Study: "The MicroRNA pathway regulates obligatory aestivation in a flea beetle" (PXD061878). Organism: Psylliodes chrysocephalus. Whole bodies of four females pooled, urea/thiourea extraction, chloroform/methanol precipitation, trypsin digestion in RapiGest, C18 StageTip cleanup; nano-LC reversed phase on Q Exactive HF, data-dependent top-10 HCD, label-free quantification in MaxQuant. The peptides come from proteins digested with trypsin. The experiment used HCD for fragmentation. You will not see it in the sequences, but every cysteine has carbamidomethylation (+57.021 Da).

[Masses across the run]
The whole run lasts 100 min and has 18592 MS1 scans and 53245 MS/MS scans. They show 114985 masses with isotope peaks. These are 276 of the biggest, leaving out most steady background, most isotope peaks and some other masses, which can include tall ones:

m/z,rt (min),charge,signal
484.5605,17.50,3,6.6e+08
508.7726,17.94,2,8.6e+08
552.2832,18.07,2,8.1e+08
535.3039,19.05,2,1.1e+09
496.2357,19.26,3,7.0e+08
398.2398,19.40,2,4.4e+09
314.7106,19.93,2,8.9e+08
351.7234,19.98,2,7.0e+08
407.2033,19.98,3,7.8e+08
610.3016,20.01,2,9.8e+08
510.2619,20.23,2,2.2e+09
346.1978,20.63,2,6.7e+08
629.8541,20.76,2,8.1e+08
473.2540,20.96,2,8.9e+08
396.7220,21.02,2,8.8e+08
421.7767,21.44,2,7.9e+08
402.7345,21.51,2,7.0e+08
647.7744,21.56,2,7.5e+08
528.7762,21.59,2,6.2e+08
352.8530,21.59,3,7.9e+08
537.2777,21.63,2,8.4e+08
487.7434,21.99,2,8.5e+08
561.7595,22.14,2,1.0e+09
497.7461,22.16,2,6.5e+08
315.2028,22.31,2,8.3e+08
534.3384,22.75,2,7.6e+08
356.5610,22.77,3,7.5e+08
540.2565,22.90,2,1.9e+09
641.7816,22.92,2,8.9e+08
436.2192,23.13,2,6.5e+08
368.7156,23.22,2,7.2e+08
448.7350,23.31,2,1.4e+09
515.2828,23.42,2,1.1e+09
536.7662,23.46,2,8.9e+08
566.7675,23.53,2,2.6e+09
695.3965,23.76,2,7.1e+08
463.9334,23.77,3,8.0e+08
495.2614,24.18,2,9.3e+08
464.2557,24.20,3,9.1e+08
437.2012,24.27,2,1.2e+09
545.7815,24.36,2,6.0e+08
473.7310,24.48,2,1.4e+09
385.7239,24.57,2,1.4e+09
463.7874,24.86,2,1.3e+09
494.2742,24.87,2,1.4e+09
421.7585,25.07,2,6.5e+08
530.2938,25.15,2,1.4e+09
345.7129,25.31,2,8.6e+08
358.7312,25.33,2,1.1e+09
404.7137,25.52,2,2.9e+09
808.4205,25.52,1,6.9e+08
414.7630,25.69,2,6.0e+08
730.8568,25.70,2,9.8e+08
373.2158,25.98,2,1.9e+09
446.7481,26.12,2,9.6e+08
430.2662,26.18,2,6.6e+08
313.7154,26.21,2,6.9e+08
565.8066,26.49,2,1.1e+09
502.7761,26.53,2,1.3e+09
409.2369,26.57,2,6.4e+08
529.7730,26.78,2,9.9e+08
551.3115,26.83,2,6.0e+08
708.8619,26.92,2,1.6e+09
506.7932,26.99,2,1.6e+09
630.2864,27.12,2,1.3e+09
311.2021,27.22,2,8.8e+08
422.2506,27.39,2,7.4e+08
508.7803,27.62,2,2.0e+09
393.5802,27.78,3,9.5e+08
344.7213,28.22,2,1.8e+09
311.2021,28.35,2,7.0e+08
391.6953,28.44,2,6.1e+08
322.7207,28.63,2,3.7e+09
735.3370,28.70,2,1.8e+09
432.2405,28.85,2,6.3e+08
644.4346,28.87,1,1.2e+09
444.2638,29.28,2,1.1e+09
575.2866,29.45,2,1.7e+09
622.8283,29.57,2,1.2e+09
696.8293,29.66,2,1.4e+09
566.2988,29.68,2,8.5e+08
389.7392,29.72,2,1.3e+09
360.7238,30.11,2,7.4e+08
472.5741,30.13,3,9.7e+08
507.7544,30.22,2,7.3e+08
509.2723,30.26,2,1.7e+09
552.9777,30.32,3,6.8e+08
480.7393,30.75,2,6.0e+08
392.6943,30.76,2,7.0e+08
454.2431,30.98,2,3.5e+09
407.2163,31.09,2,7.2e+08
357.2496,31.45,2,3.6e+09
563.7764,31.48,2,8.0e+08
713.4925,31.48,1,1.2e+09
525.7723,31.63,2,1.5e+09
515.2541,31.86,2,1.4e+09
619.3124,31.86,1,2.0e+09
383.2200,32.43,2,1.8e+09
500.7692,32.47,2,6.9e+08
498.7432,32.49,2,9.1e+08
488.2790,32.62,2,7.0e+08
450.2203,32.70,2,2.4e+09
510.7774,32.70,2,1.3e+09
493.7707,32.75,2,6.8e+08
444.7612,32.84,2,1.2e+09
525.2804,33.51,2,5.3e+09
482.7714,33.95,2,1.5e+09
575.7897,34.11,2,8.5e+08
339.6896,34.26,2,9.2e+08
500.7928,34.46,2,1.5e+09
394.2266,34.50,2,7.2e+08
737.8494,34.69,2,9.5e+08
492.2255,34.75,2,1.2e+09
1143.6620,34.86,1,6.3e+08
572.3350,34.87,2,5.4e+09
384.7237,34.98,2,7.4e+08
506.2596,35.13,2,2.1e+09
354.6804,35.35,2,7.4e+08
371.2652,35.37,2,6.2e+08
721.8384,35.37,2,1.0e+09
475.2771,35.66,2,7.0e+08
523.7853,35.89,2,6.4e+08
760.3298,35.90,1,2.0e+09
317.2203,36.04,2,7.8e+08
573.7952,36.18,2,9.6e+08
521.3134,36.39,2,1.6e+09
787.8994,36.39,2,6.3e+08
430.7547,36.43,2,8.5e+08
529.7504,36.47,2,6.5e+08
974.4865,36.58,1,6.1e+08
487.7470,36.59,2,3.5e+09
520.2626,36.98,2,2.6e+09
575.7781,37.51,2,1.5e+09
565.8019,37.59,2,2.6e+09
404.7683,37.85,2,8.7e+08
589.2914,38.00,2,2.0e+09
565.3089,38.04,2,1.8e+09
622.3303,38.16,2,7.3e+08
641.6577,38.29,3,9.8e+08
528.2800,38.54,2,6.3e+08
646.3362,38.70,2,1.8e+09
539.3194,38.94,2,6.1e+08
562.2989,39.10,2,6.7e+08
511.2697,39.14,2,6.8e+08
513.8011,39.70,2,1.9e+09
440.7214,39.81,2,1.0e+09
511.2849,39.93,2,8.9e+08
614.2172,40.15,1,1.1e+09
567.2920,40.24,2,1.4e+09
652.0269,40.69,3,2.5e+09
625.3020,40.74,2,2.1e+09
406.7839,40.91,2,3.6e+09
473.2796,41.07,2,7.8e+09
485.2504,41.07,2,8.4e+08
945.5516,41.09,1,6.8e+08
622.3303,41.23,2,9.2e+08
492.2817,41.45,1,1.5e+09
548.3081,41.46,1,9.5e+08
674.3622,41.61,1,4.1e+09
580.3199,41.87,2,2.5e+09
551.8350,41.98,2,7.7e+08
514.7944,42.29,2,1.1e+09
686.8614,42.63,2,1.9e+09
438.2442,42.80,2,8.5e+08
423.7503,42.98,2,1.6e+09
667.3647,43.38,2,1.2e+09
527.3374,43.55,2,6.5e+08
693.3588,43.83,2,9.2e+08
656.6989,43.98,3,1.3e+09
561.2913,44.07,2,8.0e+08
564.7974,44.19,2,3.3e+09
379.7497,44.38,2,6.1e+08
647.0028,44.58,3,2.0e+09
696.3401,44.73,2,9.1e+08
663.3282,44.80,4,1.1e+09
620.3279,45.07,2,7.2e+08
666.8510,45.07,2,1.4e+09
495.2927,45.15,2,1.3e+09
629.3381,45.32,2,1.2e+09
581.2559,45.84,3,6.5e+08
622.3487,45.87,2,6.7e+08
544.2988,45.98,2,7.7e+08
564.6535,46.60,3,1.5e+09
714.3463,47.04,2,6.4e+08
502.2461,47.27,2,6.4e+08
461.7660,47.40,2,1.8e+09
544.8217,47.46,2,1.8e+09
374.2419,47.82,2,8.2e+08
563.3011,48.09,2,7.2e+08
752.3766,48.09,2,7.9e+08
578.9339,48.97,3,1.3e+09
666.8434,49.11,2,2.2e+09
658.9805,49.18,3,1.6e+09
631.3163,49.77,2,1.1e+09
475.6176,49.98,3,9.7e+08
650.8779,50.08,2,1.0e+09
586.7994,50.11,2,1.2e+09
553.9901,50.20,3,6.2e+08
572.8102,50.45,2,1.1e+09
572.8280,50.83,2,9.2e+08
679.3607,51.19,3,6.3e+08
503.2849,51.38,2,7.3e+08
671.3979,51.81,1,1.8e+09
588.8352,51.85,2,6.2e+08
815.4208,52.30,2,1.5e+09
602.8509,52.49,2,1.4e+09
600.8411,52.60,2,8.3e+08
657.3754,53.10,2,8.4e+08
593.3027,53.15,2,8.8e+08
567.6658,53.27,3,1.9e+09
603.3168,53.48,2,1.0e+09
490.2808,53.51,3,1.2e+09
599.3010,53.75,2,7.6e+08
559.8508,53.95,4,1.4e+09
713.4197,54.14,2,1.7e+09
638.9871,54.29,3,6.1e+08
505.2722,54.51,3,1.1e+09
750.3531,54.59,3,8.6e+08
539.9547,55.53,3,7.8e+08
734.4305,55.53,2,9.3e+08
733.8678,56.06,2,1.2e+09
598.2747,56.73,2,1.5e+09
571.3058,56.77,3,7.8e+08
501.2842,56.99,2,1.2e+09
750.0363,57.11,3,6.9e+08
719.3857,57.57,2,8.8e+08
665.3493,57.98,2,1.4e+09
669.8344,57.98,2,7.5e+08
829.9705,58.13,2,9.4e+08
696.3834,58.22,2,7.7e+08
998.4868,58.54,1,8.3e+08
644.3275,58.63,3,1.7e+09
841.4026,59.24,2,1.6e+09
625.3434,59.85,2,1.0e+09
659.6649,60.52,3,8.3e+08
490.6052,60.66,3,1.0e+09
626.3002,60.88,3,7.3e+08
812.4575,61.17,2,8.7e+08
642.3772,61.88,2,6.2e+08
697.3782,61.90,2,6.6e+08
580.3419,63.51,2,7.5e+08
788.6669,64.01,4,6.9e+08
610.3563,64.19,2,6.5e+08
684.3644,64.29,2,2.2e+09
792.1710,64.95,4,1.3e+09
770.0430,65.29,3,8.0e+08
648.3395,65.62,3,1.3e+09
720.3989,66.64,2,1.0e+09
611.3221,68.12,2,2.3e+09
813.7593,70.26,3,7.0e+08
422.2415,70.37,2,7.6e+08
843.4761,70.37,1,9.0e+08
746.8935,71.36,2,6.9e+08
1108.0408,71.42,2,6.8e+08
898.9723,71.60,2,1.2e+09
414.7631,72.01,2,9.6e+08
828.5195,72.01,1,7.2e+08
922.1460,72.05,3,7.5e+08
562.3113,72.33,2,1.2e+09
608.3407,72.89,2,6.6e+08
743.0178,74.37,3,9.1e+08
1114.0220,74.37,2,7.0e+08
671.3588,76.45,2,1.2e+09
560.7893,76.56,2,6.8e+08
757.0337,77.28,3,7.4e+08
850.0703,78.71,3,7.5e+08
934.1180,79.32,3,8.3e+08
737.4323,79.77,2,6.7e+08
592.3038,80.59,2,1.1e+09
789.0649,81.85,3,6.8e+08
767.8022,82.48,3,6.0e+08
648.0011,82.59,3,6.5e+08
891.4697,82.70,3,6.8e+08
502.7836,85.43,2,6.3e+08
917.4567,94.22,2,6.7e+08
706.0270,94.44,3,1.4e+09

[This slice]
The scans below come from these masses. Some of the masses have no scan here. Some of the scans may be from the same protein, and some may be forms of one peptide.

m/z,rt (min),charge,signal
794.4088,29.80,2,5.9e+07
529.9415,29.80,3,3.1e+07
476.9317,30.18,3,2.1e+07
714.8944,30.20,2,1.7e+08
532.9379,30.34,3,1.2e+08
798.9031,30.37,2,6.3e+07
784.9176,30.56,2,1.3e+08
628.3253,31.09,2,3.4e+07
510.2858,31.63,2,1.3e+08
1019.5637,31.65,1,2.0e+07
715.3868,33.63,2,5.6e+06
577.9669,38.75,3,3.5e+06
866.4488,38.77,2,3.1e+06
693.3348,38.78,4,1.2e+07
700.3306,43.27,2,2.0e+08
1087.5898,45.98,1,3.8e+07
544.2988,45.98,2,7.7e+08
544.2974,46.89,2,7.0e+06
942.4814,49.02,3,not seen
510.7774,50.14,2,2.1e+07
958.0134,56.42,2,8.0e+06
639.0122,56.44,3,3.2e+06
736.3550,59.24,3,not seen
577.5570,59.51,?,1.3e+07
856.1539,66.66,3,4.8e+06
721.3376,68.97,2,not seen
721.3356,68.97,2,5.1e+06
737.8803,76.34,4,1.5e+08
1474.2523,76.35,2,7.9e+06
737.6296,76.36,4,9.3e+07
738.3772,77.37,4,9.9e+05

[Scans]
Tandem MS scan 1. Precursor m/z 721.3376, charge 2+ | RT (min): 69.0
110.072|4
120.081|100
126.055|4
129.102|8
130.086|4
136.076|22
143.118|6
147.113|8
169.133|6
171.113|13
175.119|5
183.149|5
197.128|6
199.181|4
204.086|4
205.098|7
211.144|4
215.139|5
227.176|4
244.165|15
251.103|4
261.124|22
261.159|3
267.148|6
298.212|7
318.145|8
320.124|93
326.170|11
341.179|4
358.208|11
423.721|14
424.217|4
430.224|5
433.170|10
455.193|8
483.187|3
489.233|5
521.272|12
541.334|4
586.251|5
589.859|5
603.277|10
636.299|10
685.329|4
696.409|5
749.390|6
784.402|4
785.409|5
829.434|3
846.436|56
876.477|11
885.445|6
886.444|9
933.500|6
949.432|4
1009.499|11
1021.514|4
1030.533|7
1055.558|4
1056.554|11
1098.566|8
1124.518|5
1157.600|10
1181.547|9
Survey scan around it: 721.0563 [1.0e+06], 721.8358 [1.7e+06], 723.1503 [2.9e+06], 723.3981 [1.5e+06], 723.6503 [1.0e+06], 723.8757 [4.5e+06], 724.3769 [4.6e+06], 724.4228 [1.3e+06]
Suggested sequence: (ac)-AFGDYPIDYNPK, probability 0.99
Marked peaks:
120.08,F immonium
320.12,int. FGD
846.44,y7
261.12,b2
136.08,Y immonium
244.17,y2
423.72,y7++
521.27,y4
358.21,y3
1009.50,y8
326.17,int. PID
603.28,int. PIDYN
433.17,b4
636.30,y5
1181.55,y10
129.10,y1-H2O
147.11,y1
318.15,b3
205.10,int. FG
749.39,y6
183.15,int. PI-CO
489.23,int. DYPI
1124.52,y9
211.14,int. PI
341.18,y3-NH3
130.09,y1-NH3
483.19,int. FGDY

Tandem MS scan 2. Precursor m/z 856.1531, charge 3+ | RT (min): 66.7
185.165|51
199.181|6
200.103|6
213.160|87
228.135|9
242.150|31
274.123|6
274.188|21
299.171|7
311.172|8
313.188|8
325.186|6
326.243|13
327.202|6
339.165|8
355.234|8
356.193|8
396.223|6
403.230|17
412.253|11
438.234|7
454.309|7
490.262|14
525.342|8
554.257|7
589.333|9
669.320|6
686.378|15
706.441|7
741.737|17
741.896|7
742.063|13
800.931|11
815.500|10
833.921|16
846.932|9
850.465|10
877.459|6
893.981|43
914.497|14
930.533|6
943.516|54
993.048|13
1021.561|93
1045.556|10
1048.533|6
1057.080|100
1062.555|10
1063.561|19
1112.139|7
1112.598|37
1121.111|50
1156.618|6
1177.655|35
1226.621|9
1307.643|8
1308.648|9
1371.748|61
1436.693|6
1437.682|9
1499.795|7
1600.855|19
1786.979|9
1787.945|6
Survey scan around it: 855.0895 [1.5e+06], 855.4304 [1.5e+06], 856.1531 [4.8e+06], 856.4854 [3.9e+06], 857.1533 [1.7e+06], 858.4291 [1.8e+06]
Suggested sequence: VLIQAGVVSVTQPTKDDLLVSLDR, probability 0.99
Marked peaks:
1057.08,y20++
1021.56,y19++
213.16,b2
1371.75,y12
943.52,y17++
185.17,a2
1121.11,y21++
893.98,y16++
1112.60,y21-NH3++
1177.66,y22++
242.15,int. IQ
1600.86,y14
403.23,y3
686.38,y12++
490.26,y4
326.24,b3
993.05,y18++
800.93,y14++
850.47,y15++
815.50,y7
1045.56,y9
589.33,y5
228.14,int. AGV
313.19,int. IQA
355.23,int. LIQ
356.19,int. QAGV
525.34,b5
741.90,y13-NH3++
1499.80,y13
327.20,int. PTK
1156.62,y10-NH3
200.10,int. QA
930.53,y8

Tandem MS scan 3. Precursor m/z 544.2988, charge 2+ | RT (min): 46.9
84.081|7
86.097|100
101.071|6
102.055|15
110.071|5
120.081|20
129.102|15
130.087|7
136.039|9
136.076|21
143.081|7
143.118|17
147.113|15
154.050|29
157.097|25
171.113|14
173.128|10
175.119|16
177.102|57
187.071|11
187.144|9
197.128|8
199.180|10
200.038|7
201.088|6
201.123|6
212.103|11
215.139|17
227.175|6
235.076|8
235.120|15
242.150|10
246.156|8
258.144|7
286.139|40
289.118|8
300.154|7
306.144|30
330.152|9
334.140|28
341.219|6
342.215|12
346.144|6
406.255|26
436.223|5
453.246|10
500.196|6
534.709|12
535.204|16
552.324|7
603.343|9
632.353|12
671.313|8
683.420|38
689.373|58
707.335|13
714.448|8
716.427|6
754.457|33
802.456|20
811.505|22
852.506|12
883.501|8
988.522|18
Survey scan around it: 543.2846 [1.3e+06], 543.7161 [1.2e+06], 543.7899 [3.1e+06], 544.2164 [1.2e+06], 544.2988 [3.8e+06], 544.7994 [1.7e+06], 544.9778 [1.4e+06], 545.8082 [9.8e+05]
Suggested sequence: VGEIGSWLAR, probability 0.99
Marked peaks:
86.10,L/I immonium
689.37,y6
286.14,b3
157.10,b2
802.46,y7
988.52,y9
175.12,y1
129.10,a2
102.06,E immonium
342.22,y3-NH3
632.35,y5
246.16,y2
258.14,a3
300.15,int. GEI

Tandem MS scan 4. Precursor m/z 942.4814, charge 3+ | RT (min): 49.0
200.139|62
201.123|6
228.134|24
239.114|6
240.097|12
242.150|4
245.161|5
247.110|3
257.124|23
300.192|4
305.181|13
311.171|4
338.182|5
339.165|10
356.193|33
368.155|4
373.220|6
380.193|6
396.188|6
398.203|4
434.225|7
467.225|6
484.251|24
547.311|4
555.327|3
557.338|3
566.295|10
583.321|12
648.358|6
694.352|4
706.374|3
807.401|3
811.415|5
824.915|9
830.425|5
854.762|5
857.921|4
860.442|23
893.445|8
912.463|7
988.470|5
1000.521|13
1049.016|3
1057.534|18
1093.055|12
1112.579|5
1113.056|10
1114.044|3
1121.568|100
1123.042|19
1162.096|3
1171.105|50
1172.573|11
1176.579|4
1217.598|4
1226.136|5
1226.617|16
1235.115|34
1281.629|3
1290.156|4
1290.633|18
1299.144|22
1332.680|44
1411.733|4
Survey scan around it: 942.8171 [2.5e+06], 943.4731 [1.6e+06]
Suggested sequence: NIQQVGANLTATSDRETITYTLEGTK isolated at M+1, probability 0.99
Marked peaks:
1121.57,y21++
200.14,a2
1171.11,y22++
1235.12,y23++
356.19,b3
228.13,b2
484.25,b4
257.12,int. QQ
1299.14,y24++
1290.63,y24-NH3++
1057.53,y19++
1226.62,y23-NH3++
305.18,y3
1000.52,y18++
583.32,b5
1093.06,y20++
339.17,b3-NH3
566.30,b5-NH3
1113.06,y21-NH3++
893.45,y16++
434.23,y4
912.46,y8
467.23,b4-NH3
648.36,y6
338.18,b3-H2O
1112.58,y21-H2O++
1226.14,y23-H2O++
811.42,y7
242.15,int. IQ
1411.73,y12
547.31,y5
694.35,b7-NH3
857.92,y15++
1290.16,y24-H2O++
1162.10,y22-H2O++
706.37,y12++
555.33,a5
1281.63,b13-NH3
807.40,y14++
1049.02,y19-NH3++

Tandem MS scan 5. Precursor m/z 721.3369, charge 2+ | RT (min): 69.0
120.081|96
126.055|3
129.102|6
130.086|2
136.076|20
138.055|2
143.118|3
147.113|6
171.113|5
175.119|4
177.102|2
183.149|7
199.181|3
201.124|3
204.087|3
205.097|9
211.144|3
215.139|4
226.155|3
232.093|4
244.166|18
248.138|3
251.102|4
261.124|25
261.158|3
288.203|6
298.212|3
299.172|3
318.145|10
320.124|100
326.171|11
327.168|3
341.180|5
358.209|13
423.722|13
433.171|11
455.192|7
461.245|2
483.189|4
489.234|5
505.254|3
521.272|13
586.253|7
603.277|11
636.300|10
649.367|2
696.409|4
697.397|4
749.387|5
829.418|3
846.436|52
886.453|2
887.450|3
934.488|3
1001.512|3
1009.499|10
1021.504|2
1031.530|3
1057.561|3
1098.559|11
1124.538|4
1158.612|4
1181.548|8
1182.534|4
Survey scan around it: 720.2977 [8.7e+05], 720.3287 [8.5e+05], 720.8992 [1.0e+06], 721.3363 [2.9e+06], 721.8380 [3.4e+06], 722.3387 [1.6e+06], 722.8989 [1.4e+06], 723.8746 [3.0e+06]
Same precursor as scan 1 and at about the same time. The peaks in common include scan 1's y3, y4, y5, y6, y7, y7++, y8 and y10.
Suggested sequence: (ac)-AFGDYPIDYNPK, probability 0.99
Marked peaks:
320.12,int. FGD
120.08,F immonium
846.44,y7
261.12,b2
136.08,Y immonium
244.17,y2
423.72,y7++
358.21,y3
521.27,y4
603.28,int. PIDYN
326.17,int. PID
433.17,b4
636.30,y5
1009.50,y8
318.15,b3
205.10,int. FG
1181.55,y10
183.15,int. PI-CO
147.11,y1
129.10,y1-H2O
749.39,y6
489.23,int. DYPI
341.18,y3-NH3
483.19,int. FGDY
226.16,y2-H2O
211.14,int. PI
505.25,y8++
177.10,int. FG-CO
130.09,y1-NH3

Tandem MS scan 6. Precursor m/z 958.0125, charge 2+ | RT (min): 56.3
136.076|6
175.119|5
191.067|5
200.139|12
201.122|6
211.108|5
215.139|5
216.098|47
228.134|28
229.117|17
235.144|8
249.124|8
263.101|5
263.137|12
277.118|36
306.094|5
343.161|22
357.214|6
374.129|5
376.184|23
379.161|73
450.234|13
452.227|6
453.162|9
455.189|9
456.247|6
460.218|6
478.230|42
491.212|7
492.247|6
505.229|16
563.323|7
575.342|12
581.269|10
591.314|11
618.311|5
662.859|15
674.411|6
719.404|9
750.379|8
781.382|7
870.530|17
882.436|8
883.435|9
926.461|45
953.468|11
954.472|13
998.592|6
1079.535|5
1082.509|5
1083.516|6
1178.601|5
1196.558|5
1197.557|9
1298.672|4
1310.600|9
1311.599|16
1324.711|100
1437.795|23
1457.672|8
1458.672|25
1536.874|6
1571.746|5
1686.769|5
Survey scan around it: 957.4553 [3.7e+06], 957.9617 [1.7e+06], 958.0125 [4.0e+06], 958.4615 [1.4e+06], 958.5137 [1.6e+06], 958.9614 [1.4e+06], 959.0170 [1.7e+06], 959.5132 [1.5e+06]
Suggested sequence: SQYVLPNDQPVVSLEVK, probability 0.99
Marked peaks:
1324.71,y12
379.16,b3
216.10,b2
478.23,b4
1437.80,y13
870.53,y8
229.12,int. EV
662.86,y12++
450.23,a4
263.14,int. YV
575.34,y5
591.31,b5
455.19,int. PNDQ
719.40,y13++
235.14,int. YV-CO
563.32,a5
1536.87,y14
460.22,b4-H2O
136.08,Y immonium
201.12,int. SL
998.59,y9
357.21,y3-H2O
674.41,y6
211.11,int. EV-H2O
Probably co-isolated: NLDLFNNEATTVENYR/2 at m/z 956.96, with y1 175.12, b2 228.13, b3 343.16, y3 452.23, b4 456.25, y4 581.27, y6 781.38, y7 882.44, y8 953.47, y9 1082.51, y10 1196.56, y11 1310.60, y12 1457.67

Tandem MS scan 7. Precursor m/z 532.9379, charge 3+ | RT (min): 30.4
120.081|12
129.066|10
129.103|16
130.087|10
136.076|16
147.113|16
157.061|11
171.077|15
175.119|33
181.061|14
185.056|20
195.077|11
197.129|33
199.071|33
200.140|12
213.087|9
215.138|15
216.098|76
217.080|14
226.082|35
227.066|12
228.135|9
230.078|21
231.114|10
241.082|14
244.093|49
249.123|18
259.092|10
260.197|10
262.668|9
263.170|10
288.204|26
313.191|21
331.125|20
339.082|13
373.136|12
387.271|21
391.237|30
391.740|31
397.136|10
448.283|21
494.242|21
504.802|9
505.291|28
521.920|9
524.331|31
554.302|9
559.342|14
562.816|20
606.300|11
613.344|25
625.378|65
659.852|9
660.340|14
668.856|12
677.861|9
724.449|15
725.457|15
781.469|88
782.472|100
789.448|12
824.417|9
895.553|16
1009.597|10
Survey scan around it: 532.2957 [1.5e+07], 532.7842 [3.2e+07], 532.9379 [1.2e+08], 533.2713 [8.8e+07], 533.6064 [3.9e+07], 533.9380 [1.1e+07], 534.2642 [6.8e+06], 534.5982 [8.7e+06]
Suggested sequence: NEETDNLGVTHVLR, probability 0.99
Marked peaks:
781.47,y7
216.10,a2
625.38,y5
244.09,b2
226.08,b2-H2O
175.12,y1
199.07,int. TD-H2O
524.33,y4
391.24,y7++
288.20,y2
313.19,y5++
387.27,y3
230.08,int. DN
331.13,int. TDN
724.45,y6
217.08,int. TD
241.08,int. EE-H2O
373.14,b3
227.07,b2-NH3
668.86,y12-NH3++
200.14,int. NL-CO
259.09,int. EE
504.80,y9++
228.14,int. NL
262.67,y4++

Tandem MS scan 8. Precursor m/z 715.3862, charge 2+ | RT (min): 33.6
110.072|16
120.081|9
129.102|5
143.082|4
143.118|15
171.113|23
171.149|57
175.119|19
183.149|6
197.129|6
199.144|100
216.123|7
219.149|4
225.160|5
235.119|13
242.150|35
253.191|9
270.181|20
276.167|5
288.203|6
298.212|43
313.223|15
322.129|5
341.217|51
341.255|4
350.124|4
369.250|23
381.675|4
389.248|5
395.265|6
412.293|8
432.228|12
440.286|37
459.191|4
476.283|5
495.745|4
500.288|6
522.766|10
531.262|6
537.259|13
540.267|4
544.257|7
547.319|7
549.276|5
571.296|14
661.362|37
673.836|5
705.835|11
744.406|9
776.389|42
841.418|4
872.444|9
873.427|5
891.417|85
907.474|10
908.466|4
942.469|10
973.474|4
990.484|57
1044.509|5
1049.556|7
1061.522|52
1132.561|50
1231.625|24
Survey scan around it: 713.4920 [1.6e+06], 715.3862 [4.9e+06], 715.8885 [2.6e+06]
Suggested sequence: VVVAAVDN(deam)NASLTR, probability 0.98
Marked peaks:
199.14,b2
891.42,y8
171.15,a2
990.48,y9
1061.52,y10
341.22,int. VVAA
1132.56,y11
298.21,b3
776.39,y7
440.29,b5
661.36,y6
242.15,int. VAA
1231.63,y12
369.25,b4
171.11,int. VA
270.18,int. VVA
175.12,y1
143.12,int. VA-CO
412.29,a5
547.32,y5
531.26,y10++
276.17,y2
476.28,y4
389.25,y3
341.26,a4
495.75,y9++
143.08,int. AA

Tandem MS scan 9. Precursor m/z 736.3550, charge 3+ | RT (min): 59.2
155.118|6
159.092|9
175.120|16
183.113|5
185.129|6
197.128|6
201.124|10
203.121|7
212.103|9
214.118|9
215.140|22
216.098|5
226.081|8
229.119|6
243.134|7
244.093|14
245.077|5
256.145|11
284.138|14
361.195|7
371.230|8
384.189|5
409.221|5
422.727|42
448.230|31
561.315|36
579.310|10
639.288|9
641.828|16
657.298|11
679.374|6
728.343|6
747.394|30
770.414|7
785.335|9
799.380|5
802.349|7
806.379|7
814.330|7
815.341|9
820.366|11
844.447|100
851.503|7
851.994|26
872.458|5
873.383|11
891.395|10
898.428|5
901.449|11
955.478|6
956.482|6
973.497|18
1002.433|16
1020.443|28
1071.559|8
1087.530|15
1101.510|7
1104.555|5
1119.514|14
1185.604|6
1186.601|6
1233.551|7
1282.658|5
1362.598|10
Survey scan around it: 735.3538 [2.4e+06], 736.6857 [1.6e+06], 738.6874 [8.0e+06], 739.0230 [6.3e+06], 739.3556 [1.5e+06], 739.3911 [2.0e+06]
Suggested sequence: ELYNHYAEVNEPWLSWR isolated at M+1, probability 0.99
Marked peaks:
844.45,y6
422.73,y6++
561.32,y4
448.23,y3
747.39,y5
1020.44,b8
215.14,a2
973.50,y7
1002.43,b8-H2O
175.12,y1
1087.53,y8
244.09,int. NE
1119.51,b9
284.14,int. PW
820.37,b6
657.30,b5
873.38,b7-H2O
256.15,int. PW-CO
1362.60,b11
891.40,b7
201.12,int. LS
214.12,int. VN
639.29,b5-H2O
159.09,W immonium
226.08,int. NE-H2O
1233.55,b10
802.35,b6-H2O
243.13,b2
1101.51,b9-H2O
361.20,y2
1186.60,y9
956.48,y7-H2O iso1
229.12,int. EV
955.48,y7-H2O
216.10,int. NE-CO
183.11,int. LS-H2O

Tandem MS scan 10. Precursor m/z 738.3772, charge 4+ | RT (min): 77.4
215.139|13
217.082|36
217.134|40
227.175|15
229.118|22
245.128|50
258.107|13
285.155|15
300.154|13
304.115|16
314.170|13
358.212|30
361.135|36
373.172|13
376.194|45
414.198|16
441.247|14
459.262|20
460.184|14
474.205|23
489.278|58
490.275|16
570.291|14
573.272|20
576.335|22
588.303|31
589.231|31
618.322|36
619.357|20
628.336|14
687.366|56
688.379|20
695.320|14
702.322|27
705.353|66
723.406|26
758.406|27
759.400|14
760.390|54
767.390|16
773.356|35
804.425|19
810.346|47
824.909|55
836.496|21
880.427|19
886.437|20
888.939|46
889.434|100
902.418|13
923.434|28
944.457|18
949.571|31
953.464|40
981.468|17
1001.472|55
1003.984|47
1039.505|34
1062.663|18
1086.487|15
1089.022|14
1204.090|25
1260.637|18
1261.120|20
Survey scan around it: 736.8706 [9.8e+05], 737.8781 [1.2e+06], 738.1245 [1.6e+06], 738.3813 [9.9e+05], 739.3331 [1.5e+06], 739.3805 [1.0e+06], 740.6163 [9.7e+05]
Suggested sequence: ALPFLTEVATQ(deam)QEFRPWEVSELSNR isolated at M+2, probability 0.55; ALPFLTEVATQQ(deam)EFRPWEVSELSNR isolated at M+2, probability 0.35
Marked peaks (best match):
889.43,y14++ iso1
705.35,y6
489.28,y4
824.91,y13++
760.39,y12++
1003.98,y16++
888.94,y14++
376.19,y3
953.46,y15++
618.32,y5
1039.51,y17++
588.30,int. PFLTE
358.21,int. LPF
1204.09,y20++
459.26,int. PFLT
880.43,y14-NH3++
804.43,y7
944.46,y15-H2O++
1260.64,y21++
300.15,int. EVA

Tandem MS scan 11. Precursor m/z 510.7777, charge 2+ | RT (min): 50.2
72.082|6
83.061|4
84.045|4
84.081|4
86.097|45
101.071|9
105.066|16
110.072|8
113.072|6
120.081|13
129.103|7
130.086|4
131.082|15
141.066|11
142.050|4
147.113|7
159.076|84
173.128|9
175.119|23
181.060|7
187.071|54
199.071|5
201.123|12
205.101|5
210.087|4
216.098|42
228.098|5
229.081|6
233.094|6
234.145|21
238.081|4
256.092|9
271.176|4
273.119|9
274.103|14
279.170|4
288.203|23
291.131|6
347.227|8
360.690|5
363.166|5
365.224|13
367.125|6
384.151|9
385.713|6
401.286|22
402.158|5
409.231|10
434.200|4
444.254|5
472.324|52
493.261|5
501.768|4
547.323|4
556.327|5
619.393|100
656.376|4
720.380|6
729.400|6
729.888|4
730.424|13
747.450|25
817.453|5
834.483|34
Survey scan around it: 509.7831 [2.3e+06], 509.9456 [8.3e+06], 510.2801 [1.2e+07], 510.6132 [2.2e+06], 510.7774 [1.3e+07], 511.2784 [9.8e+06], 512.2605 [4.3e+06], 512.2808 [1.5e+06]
Suggested sequence: N(deam)ASQFAIIR, probability 0.99
Marked peaks:
619.39,y5
159.08,a2
187.07,b2
472.32,y4
86.10,L/I immonium
216.10,int. SQ
834.48,y7
747.45,y6
288.20,y2
175.12,y1
401.29,y3
274.10,b3
120.08,F immonium
730.42,y6-NH3
409.23,y7-NH3++
384.15,b4-H2O
101.07,Q immonium
256.09,b3-H2O
817.45,y7-NH3
363.17,int. SQF
402.16,b4
444.25,y8-H2O++
84.05,Q-NH3 immonium
271.18,y2-NH3
501.77,parent-H2O++
434.20,int. ASQF

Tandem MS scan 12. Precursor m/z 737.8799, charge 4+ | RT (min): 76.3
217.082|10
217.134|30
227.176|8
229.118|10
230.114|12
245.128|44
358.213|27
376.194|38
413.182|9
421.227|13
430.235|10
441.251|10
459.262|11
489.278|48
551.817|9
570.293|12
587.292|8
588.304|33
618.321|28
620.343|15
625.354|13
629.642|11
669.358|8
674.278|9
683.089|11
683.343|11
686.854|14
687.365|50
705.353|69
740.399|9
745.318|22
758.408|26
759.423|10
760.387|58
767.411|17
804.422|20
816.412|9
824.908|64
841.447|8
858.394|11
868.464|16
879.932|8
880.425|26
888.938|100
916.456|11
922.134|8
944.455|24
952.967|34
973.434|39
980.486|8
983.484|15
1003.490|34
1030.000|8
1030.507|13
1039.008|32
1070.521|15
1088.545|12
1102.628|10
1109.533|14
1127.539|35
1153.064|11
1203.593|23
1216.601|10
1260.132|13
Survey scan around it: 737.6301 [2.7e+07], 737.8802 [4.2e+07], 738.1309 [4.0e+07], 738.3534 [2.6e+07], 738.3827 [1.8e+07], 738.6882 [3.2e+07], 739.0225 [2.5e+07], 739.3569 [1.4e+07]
Suggested sequence: ALPFLTEVATQQEFRPWEVSELSNR isolated at M+1, probability 0.99
Marked peaks:
888.94,y14++
705.35,y6
824.91,y13++
760.39,y12++
489.28,y4
245.13,int. PF
376.19,y3
1003.49,y16++
952.97,y15++
588.30,int. PFLTE
1039.01,y17++
217.13,int. PF-CO
618.32,y5
358.21,int. LPF
880.43,y14-NH3++
944.46,y15-NH3++
1203.59,y20++
804.42,y7
686.85,y11++
1260.13,y21++
1030.51,y17-H2O++ iso1
1088.55,y18++
230.11,int. TQ
459.26,int. PFLT
1153.06,y19++
1216.60,y10
229.12,int. EV
217.08,int. SE
413.18,int. PWE
1030.00,y17-H2O++
879.93,y14-H2O++

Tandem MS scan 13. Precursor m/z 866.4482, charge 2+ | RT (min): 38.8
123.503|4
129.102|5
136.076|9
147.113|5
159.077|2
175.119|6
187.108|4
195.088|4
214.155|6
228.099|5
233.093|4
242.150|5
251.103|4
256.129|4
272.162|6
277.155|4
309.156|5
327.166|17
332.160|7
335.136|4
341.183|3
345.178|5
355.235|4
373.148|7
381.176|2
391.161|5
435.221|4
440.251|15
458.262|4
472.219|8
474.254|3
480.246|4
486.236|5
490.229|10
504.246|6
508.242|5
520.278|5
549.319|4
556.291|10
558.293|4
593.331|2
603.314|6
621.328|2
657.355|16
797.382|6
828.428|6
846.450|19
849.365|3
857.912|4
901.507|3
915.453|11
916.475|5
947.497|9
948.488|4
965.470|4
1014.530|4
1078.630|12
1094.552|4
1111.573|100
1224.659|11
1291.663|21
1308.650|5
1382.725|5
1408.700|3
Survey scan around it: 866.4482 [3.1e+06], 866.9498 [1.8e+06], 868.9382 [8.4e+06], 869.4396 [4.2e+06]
Suggested sequence: YSVSALPVSGNPNAEVK, probability 0.99
Marked peaks:
1111.57,y11
657.36,y6
1224.66,y12
915.45,y9
490.23,b5-H2O
556.29,y11++
136.08,Y immonium
332.16,b3-H2O
603.31,b6-H2O
272.16,int. SAL
828.43,y8
1382.73,y14
129.10,y1-H2O
147.11,y1
345.18,int. SVSA
508.24,b5
187.11,int. SV
233.09,b2-H2O
1014.53,y10
1094.55,y11-NH3
251.10,b2
480.25,a5
341.18,int. PVSG
593.33,a6
621.33,b6
159.08,int. SA

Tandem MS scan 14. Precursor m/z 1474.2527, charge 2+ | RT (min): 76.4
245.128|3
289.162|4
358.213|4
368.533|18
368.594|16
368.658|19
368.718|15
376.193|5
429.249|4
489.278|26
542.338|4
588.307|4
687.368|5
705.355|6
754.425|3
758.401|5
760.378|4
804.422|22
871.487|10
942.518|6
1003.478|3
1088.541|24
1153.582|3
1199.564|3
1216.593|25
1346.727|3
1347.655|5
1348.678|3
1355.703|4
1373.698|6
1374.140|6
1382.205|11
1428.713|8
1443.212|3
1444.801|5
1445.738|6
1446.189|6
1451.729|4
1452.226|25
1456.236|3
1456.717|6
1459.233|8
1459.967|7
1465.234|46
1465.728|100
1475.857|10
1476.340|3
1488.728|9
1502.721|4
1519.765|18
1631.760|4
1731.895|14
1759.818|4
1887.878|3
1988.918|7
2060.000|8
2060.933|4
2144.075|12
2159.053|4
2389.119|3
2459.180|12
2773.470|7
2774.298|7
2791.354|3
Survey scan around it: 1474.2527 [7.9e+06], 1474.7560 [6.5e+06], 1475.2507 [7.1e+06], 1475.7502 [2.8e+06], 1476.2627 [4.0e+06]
Suggested sequence: ALPFLTEVATQQEFRPWEVSELSNR, probability 0.99
Marked peaks:
1465.73,parent-NH3++
1465.23,parent-H2O++
489.28,y4
1216.59,y10
1088.54,y18++
804.42,y7
1519.77,y12
1731.90,b15
2459.18,b21
2144.08,b18
1382.21,y23++
871.49,b8
2060.00,y17-NH3
1428.71,b13
1988.92,y16-NH3
705.36,y6
1373.70,y23-NH3++
942.52,b9
376.19,y3
687.37,int. PFLTEV
1631.76,y13-NH3
358.21,int. LPF
760.38,y12++
1502.72,y12-NH3
1759.82,y14-NH3
2159.05,y18-NH3
429.25,b4
542.34,b5
289.16,y2
245.13,int. PF
754.43,b7-H2O
2389.12,y20-NH3
1199.56,y10-NH3
1003.48,y16++
1887.88,y15-NH3

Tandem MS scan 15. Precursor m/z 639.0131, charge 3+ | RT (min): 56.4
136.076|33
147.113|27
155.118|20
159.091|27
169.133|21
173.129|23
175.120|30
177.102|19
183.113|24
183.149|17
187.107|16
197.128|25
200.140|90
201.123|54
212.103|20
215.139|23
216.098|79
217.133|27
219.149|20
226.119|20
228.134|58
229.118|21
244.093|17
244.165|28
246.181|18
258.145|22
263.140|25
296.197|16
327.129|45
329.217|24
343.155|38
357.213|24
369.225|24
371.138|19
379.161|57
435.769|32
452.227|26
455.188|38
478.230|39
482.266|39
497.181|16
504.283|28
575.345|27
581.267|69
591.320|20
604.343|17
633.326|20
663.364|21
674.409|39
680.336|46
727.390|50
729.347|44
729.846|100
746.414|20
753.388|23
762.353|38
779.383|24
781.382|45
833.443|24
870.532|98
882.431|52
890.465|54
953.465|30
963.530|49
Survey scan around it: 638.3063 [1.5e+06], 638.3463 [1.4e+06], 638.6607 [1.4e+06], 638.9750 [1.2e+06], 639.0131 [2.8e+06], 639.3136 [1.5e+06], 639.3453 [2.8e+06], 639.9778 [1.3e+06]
Same neutral mass as scan 6, at another charge and at about the same time. Shared peaks include scan 6's b2, b3, b4, b5, y5, y6 and y8.
Suggested sequence: SQYVLPNDQPVVSLEVK, probability 0.99
Marked peaks:
870.53,y8
216.10,b2
379.16,b3
327.13,int. PND
674.41,y6
478.23,b4
455.19,int. PNDQ
136.08,Y immonium
435.77,y8++
504.28,int. QYVL
147.11,y1
575.35,y5
357.21,y3-H2O
591.32,b5
246.18,y2
296.20,int. PVV

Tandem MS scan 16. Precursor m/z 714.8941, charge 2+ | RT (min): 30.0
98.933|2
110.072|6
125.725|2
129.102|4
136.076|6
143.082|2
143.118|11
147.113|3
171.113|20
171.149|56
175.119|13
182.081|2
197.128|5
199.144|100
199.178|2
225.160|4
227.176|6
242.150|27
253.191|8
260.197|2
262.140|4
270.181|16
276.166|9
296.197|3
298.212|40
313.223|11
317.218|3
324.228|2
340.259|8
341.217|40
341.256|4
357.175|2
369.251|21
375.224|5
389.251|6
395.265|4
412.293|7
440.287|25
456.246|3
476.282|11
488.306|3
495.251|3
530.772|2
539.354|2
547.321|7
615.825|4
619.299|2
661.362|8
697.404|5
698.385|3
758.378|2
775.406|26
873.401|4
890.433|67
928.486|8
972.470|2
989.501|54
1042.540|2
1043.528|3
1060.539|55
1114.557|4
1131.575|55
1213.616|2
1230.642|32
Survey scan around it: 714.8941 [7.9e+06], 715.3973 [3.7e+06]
Relative to scan 8, this peptide measures about 0.98 Da lighter. The peaks in common include scan 8's b4, b5, y1, y2, y3, y4, y5 and y6. Shifted by that mass, divided by the ion's charge: that scan's y7 to 775.41, y8 to 890.43, y9 to 989.50, y9++ to 495.25, y10 to 1060.54.
Suggested sequence: VVVAAVDNNASLTR, probability 0.99
Marked peaks:
199.14,b2
890.43,y8
171.15,a2
1131.58,y11
1060.54,y10
989.50,y9
341.22,int. VVAA
298.21,b3
1230.64,y12
242.15,int. VAA
775.41,y7
440.29,b5
369.25,b4
171.11,int. VA
270.18,int. VVA
175.12,y1
476.28,y4
143.12,int. VA-CO
276.17,y2
661.36,y6
547.32,y5
412.29,a5
389.25,y3
341.26,a4
615.83,y12++
1114.56,y11-NH3
873.40,y8-NH3
495.25,y9++
357.18,int. AAVD
539.35,b6
972.47,y9-NH3
530.77,y10++
143.08,int. AA
1213.62,y12-NH3
758.38,y7-NH3

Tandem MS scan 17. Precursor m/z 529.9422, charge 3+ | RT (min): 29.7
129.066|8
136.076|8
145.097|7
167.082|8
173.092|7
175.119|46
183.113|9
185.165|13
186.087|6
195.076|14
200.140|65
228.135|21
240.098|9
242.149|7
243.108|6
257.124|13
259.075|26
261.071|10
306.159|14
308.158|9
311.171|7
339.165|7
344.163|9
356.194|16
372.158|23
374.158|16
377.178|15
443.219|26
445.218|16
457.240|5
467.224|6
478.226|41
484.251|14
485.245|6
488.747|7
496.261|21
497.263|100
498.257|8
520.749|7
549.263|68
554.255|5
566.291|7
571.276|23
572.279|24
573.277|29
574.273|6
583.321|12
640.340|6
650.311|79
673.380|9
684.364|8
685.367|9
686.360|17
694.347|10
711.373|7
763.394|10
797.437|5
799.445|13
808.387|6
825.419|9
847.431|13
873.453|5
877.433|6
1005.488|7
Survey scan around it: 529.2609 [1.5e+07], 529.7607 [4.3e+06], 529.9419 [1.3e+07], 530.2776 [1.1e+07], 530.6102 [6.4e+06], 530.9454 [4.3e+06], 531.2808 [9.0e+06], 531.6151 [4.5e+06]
Suggested sequence: NIQQVGANLTATSDR, probability 0.99
Marked peaks:
650.31,y6
549.26,y5
200.14,a2
175.12,y1
478.23,y4
228.14,b2
356.19,b3
377.18,y3
484.25,b4
257.12,int. QQ
583.32,b5
694.35,b7-NH3
763.39,y7
825.42,b8
129.07,int. GA
339.17,b3-NH3
173.09,int. TA
242.15,int. IQ
566.29,b5-NH3
145.10,int. TA-CO
1005.49,y10
711.37,b7
243.11,int. GAN
640.34,b6
808.39,b8-NH3
467.22,b4-NH3
186.09,int. AN
877.43,y8

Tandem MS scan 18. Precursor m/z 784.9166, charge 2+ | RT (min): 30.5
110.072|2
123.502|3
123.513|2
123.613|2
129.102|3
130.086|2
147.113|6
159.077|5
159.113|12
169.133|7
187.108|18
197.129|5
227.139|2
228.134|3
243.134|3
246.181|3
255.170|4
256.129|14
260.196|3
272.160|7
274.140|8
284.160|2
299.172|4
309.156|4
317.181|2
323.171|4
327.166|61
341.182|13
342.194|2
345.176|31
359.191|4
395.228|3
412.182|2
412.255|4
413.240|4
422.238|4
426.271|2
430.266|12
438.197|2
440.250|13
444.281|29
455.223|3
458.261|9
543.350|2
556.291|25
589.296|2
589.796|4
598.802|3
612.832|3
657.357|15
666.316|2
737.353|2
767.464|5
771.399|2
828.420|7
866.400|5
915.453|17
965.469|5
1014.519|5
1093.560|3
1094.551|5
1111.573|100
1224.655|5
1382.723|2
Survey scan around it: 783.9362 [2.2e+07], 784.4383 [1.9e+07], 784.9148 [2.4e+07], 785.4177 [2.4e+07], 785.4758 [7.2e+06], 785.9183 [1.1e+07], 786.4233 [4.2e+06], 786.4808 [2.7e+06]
Against scan 13, the neutral mass is about 163.06 Da lighter. Recurring here: that scan's y6, y8, y9, y10, y11, y11++, y12 and y14. Shifted by that mass: that scan's b5 to 345.18 (b4 here), b6 to 458.26 (b5 here).
Suggested sequence: SVSALPVSGNPNAEVK, probability 0.99
Marked peaks:
1111.57,y11
327.17,b4-H2O
345.18,b4
556.29,y11++
187.11,b2
915.45,y9
657.36,y6
256.13,b3-H2O
440.25,b5-H2O
341.18,int. PVSG
430.27,a5
159.11,a2
458.26,b5
274.14,b3
828.42,y8
169.13,int. PV-CO
272.16,int. SAL
147.11,y1
1014.52,y10
197.13,int. PV
1094.55,y11-NH3
159.08,int. SA
1224.66,y12
246.18,y2
612.83,y12++
1093.56,y11-H2O
455.22,int. PVSGN
129.10,y1-H2O
284.16,int. PVS
317.18,a4
771.40,y7
1382.72,y14
130.09,y1-NH3
412.18,int. PNAE

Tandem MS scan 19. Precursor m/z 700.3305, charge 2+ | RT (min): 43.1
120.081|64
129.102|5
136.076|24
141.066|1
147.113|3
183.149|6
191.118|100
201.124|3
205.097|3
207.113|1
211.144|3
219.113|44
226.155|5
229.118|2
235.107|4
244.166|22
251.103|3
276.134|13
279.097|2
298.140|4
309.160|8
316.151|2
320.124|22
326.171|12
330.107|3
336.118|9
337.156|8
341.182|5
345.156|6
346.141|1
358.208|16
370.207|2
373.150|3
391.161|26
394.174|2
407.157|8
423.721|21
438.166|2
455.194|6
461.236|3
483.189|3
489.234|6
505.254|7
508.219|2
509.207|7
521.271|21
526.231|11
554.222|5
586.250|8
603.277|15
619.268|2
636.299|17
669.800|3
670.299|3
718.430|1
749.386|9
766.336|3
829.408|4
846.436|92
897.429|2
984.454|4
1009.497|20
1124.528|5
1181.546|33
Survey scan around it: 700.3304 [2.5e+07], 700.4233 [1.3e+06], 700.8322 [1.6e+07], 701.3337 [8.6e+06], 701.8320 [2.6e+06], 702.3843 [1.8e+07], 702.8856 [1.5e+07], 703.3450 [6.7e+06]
Relative to scan 5, the neutral mass is about 42.01 Da lighter. The peaks in common include scan 5's y4, y5, y6, y7, y7++, y8, y8++ and y10. Moved by the same mass: that scan's b2 to 219.11, b3 to 276.13, b4 to 391.16.
Suggested sequence: AFGDYPIDYNPK, probability 0.99
Marked peaks:
191.12,a2
846.44,y7
120.08,F immonium
219.11,b2
1181.55,y10
391.16,b4
136.08,Y immonium
320.12,int. FGD
244.17,y2
423.72,y7++
521.27,y4
1009.50,y8
636.30,y5
358.21,y3
603.28,int. PIDYN
276.13,b3
326.17,int. PID
526.23,a5
749.39,y6
336.12,int. GDY
505.25,y8++
183.15,int. PI-CO
489.23,int. DYPI
1124.53,y9
554.22,b5
341.18,y3-NH3
226.16,y2-H2O
129.10,y1-H2O
829.41,y7-NH3
205.10,int. FG
201.12,int. ID-CO
251.10,int. DY-CO
147.11,y1
211.14,int. PI
373.15,b4-H2O
483.19,int. FGDY
229.12,int. ID
279.10,int. DY
619.27,y5-NH3

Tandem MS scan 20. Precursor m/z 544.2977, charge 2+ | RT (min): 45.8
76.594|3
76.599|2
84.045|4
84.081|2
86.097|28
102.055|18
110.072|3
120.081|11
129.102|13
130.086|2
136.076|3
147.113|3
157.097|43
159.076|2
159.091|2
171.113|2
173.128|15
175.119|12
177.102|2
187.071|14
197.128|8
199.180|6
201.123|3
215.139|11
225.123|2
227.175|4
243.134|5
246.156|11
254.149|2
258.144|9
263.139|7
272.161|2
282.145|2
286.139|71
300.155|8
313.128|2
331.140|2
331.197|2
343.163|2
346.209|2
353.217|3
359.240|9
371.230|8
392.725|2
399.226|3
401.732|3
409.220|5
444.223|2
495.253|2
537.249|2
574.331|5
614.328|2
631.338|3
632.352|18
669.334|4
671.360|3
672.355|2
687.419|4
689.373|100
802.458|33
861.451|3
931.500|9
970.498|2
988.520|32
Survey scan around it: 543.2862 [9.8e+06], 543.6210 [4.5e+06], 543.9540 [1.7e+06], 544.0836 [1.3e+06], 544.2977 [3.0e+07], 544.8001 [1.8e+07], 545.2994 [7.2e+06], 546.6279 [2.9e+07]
The same precursor as scan 3. Recurring here: that scan's b2, b3, y1, y2, y5, y6, y7 and y9.
Suggested sequence: VGEIGSWLAR, probability 0.99
Marked peaks:
689.37,y6
286.14,b3
157.10,b2
802.46,y7
988.52,y9
86.10,L/I immonium
102.06,E immonium
632.35,y5
187.07,int. GE
129.10,a2
175.12,y1
215.14,int. EI-CO
246.16,y2
258.14,a3
931.50,y8
359.24,y3
371.23,a4
300.16,int. GEI
243.13,int. EI
84.05,E-H2O immonium
399.23,b4
401.73,y7++
671.36,y6-H2O
225.12,int. EI-H2O
313.13,int. GSW-H2O
171.11,int. IG
331.14,int. GSW
444.22,int. IGSW
159.08,int. GE-CO
392.73,y7-H2O++
159.09,W immonium
282.15,int. GEI-H2O

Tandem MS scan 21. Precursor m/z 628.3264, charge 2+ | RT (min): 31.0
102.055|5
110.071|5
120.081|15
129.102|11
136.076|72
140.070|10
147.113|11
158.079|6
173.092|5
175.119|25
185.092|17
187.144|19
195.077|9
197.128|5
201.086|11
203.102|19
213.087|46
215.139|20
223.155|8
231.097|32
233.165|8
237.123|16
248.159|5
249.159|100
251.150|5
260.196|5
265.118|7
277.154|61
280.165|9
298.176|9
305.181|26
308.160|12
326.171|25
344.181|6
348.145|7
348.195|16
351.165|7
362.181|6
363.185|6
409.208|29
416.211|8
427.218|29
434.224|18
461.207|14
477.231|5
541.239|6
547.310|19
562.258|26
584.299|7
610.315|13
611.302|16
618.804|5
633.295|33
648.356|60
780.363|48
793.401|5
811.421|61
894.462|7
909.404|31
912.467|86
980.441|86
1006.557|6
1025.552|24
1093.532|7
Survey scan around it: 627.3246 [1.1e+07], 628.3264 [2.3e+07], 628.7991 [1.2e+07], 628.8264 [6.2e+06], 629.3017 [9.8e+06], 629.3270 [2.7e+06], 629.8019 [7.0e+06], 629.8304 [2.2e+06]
Suggested sequence: ETITYTLEGTK, probability 0.99
Marked peaks:
912.47,y8
136.08,Y immonium
811.42,y7
648.36,y6
213.09,b2-H2O
231.10,b2
427.22,b4-H2O
305.18,y3
326.17,b3-H2O
1025.55,y9
215.14,int. TI
547.31,y5
187.14,int. TI-CO
203.10,a2
434.22,y4
237.12,int. TY-CO
147.11,y1
129.10,y1-H2O
416.21,y4-H2O
265.12,int. TY
894.46,y8-H2O
344.18,b3
102.06,a1
793.40,y7-H2O
248.16,y2
197.13,int. TI-H2O
Probably co-isolated: YLAEFATGNDR/2 at m/z 628.80, with y1 175.12, b2 277.15, y4 461.21, b4 477.23, y5 562.26, y6 633.30, y7 780.36, y8 909.40, y9 980.44, y10 1093.53

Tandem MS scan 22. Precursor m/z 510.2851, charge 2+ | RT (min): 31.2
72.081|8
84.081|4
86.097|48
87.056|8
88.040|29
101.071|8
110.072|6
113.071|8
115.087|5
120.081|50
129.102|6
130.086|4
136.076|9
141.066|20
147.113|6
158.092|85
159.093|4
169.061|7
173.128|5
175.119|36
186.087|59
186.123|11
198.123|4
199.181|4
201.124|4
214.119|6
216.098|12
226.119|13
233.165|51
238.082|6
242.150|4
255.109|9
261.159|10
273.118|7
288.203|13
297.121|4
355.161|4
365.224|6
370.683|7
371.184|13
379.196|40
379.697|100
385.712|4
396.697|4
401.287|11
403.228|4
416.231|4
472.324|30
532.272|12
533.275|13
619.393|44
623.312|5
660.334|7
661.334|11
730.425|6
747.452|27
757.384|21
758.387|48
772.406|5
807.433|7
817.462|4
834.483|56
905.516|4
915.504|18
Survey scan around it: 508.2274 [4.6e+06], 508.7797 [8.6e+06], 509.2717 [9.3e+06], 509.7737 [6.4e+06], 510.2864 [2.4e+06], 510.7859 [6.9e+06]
Compared with scan 11, this peptide measures about 0.99 Da lighter. Shared peaks include that scan's y1, y2, y3, y4, y5, y6 and y7. Shifted by that mass: that scan's b2 to 186.09, b3 to 273.12.
Suggested sequence: NASQFAIIR, probability 0.99
Marked peaks:
158.09,a2
186.09,b2
834.48,y7
120.08,F immonium
86.10,L/I immonium
619.39,y5
175.12,y1
472.32,y4
747.45,y6
288.20,y2
216.10,int. SQ
401.29,y3
255.11,b3-H2O
101.07,Q immonium
87.06,a1
169.06,b2-NH3
273.12,b3
730.43,y6-NH3
905.52,y8
817.46,y7-NH3
Probably co-isolated: FLPQEIDR/2 at m/z 509.27, with b2 261.16, y3 403.23, y4 532.27, y5 660.33, y6 757.38

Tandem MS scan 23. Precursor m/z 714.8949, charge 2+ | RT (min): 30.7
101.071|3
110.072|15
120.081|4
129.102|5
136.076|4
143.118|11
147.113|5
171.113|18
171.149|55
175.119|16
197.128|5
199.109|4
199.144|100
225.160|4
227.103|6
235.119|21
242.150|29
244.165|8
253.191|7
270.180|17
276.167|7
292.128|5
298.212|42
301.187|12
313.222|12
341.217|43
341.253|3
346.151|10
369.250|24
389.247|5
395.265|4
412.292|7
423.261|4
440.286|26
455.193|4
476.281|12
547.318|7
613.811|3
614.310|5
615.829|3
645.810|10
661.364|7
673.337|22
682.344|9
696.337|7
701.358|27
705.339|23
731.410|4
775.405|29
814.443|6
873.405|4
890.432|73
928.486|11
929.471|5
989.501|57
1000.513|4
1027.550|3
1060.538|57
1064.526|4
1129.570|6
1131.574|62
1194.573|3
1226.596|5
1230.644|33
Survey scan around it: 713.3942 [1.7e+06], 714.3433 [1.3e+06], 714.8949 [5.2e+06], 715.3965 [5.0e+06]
The same precursor as scan 16. Shared peaks include scan 16's y6, y7, y8, y9, y10, y11, y12 and y12++.
Suggested sequence: VVVAAVDNNASLTR, probability 0.99
Marked peaks:
199.14,b2
890.43,y8
1131.57,y11
989.50,y9
1060.54,y10
171.15,a2
341.22,int. VVAA
298.21,b3
1230.64,y12
242.15,int. VAA
775.41,y7
440.29,b5
369.25,b4
171.11,int. VA
270.18,int. VVA
175.12,y1
476.28,y4
143.12,int. VA-CO
276.17,y2
412.29,a5
661.36,y6
547.32,y5
389.25,y3
873.41,y8-NH3
341.25,a4
615.83,y12++

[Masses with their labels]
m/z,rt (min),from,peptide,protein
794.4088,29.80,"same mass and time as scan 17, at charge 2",NIQQVGANLTATSDR,"Cytochrome b-c1 complex subunit 2, mitochondrial (A0A9P0G6Y1)"
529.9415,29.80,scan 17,NIQQVGANLTATSDR,"Cytochrome b-c1 complex subunit 2, mitochondrial (A0A9P0G6Y1)"
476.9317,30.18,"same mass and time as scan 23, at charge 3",VVVAAVDNNASLTR,"Cytochrome b-c1 complex subunit 2, mitochondrial (A0A9P0G6Y1)"
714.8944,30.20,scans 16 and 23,VVVAAVDNNASLTR,"Cytochrome b-c1 complex subunit 2, mitochondrial (A0A9P0G6Y1)"
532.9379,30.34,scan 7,NEETDNLGVTHVLR,"Cytochrome b-c1 complex subunit 2, mitochondrial (A0A9P0G6Y1)"
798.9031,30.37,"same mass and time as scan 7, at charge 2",NEETDNLGVTHVLR,"Cytochrome b-c1 complex subunit 2, mitochondrial (A0A9P0G6Y1)"
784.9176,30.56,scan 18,SVSALPVSGNPNAEVK,"Cytochrome b-c1 complex subunit 2, mitochondrial (A0A9P0G6Y1)"
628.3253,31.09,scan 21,ETITYTLEGTK,"Cytochrome b-c1 complex subunit 2, mitochondrial (A0A9P0G6Y1)"
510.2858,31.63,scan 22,NASQFAIIR,"Cytochrome b-c1 complex subunit 2, mitochondrial (A0A9P0G6Y1)"
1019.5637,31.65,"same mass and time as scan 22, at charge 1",NASQFAIIR,"Cytochrome b-c1 complex subunit 2, mitochondrial (A0A9P0G6Y1)"
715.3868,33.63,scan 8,VVVAAVDN(deam)NASLTR,"Cytochrome b-c1 complex subunit 2, mitochondrial (A0A9P0G6Y1)"
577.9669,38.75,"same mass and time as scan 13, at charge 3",YSVSALPVSGNPNAEVK,"Cytochrome b-c1 complex subunit 2, mitochondrial (A0A9P0G6Y1)"
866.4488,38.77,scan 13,YSVSALPVSGNPNAEVK,"Cytochrome b-c1 complex subunit 2, mitochondrial (A0A9P0G6Y1)"
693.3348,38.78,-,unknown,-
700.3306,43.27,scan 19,AFGDYPIDYNPK,"ATP synthase subunit f, mitochondrial (A0A9P0CMG5)"
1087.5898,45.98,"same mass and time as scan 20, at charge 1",VGEIGSWLAR,"ATP synthase subunit f, mitochondrial (A0A9P0CMG5)"
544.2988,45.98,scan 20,VGEIGSWLAR,"ATP synthase subunit f, mitochondrial (A0A9P0CMG5)"
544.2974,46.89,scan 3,VGEIGSWLAR,"ATP synthase subunit f, mitochondrial (A0A9P0CMG5)"
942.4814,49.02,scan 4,NIQQVGANLTATSDRETITYTLEGTK isolated at M+1,"Cytochrome b-c1 complex subunit 2, mitochondrial (A0A9P0G6Y1)"
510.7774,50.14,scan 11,N(deam)ASQFAIIR,"Cytochrome b-c1 complex subunit 2, mitochondrial (A0A9P0G6Y1)"
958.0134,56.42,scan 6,SQYVLPNDQPVVSLEVK,Dipeptidyl peptidase 3 (A0A9P0CVY9)
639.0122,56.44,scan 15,SQYVLPNDQPVVSLEVK,Dipeptidyl peptidase 3 (A0A9P0CVY9)
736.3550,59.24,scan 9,ELYNHYAEVNEPWLSWR isolated at M+1,Dipeptidyl peptidase 3 (A0A9P0CVY9)
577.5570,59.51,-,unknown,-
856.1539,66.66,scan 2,VLIQAGVVSVTQPTKDDLLVSLDR,Dipeptidyl peptidase 3 (A0A9P0CVY9)
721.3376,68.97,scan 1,(ac)-AFGDYPIDYNPK,"ATP synthase subunit f, mitochondrial (A0A9P0CMG5)"
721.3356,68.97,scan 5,(ac)-AFGDYPIDYNPK,"ATP synthase subunit f, mitochondrial (A0A9P0CMG5)"
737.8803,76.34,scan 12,ALPFLTEVATQQEFRPWEVSELSNR isolated at M+1,"Cytochrome b-c1 complex subunit 2, mitochondrial (A0A9P0G6Y1)"
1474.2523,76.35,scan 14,ALPFLTEVATQQEFRPWEVSELSNR,"Cytochrome b-c1 complex subunit 2, mitochondrial (A0A9P0G6Y1)"
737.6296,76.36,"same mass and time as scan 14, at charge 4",ALPFLTEVATQQEFRPWEVSELSNR,"Cytochrome b-c1 complex subunit 2, mitochondrial (A0A9P0G6Y1)"
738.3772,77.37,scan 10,ALPFLTEVATQ(deam)QEFRPWEVSELSNR isolated at M+2 (uncertain),"Cytochrome b-c1 complex subunit 2, mitochondrial (A0A9P0G6Y1)"

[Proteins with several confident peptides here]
- Scans 1, 3, 5, 19 and 20: 2 peptides of ATP synthase subunit f, mitochondrial (PSYICH_LOCUS3112, A0A9P0CMG5). These scans cover residues 2-13 and 36-45 of its 107 residues.
- Scans 2, 6, 9 and 15: 3 peptides of Dipeptidyl peptidase 3 (PSYICH_LOCUS7963, A0A9P0CVY9). These scans cover residues 8-24, 564-587 and 619-635 of its 701 residues.
- Scans 4, 7, 8, 10, 11, 12, 13, 14, 16, 17, 18, 21, 22 and 23: 9 peptides of Cytochrome b-c1 complex subunit 2, mitochondrial (PSYICH_LOCUS1411, A0A9P0G6Y1). These scans cover residues 19-35, 43-56, 67-80, 89-123 and 129-153 of its 442 residues.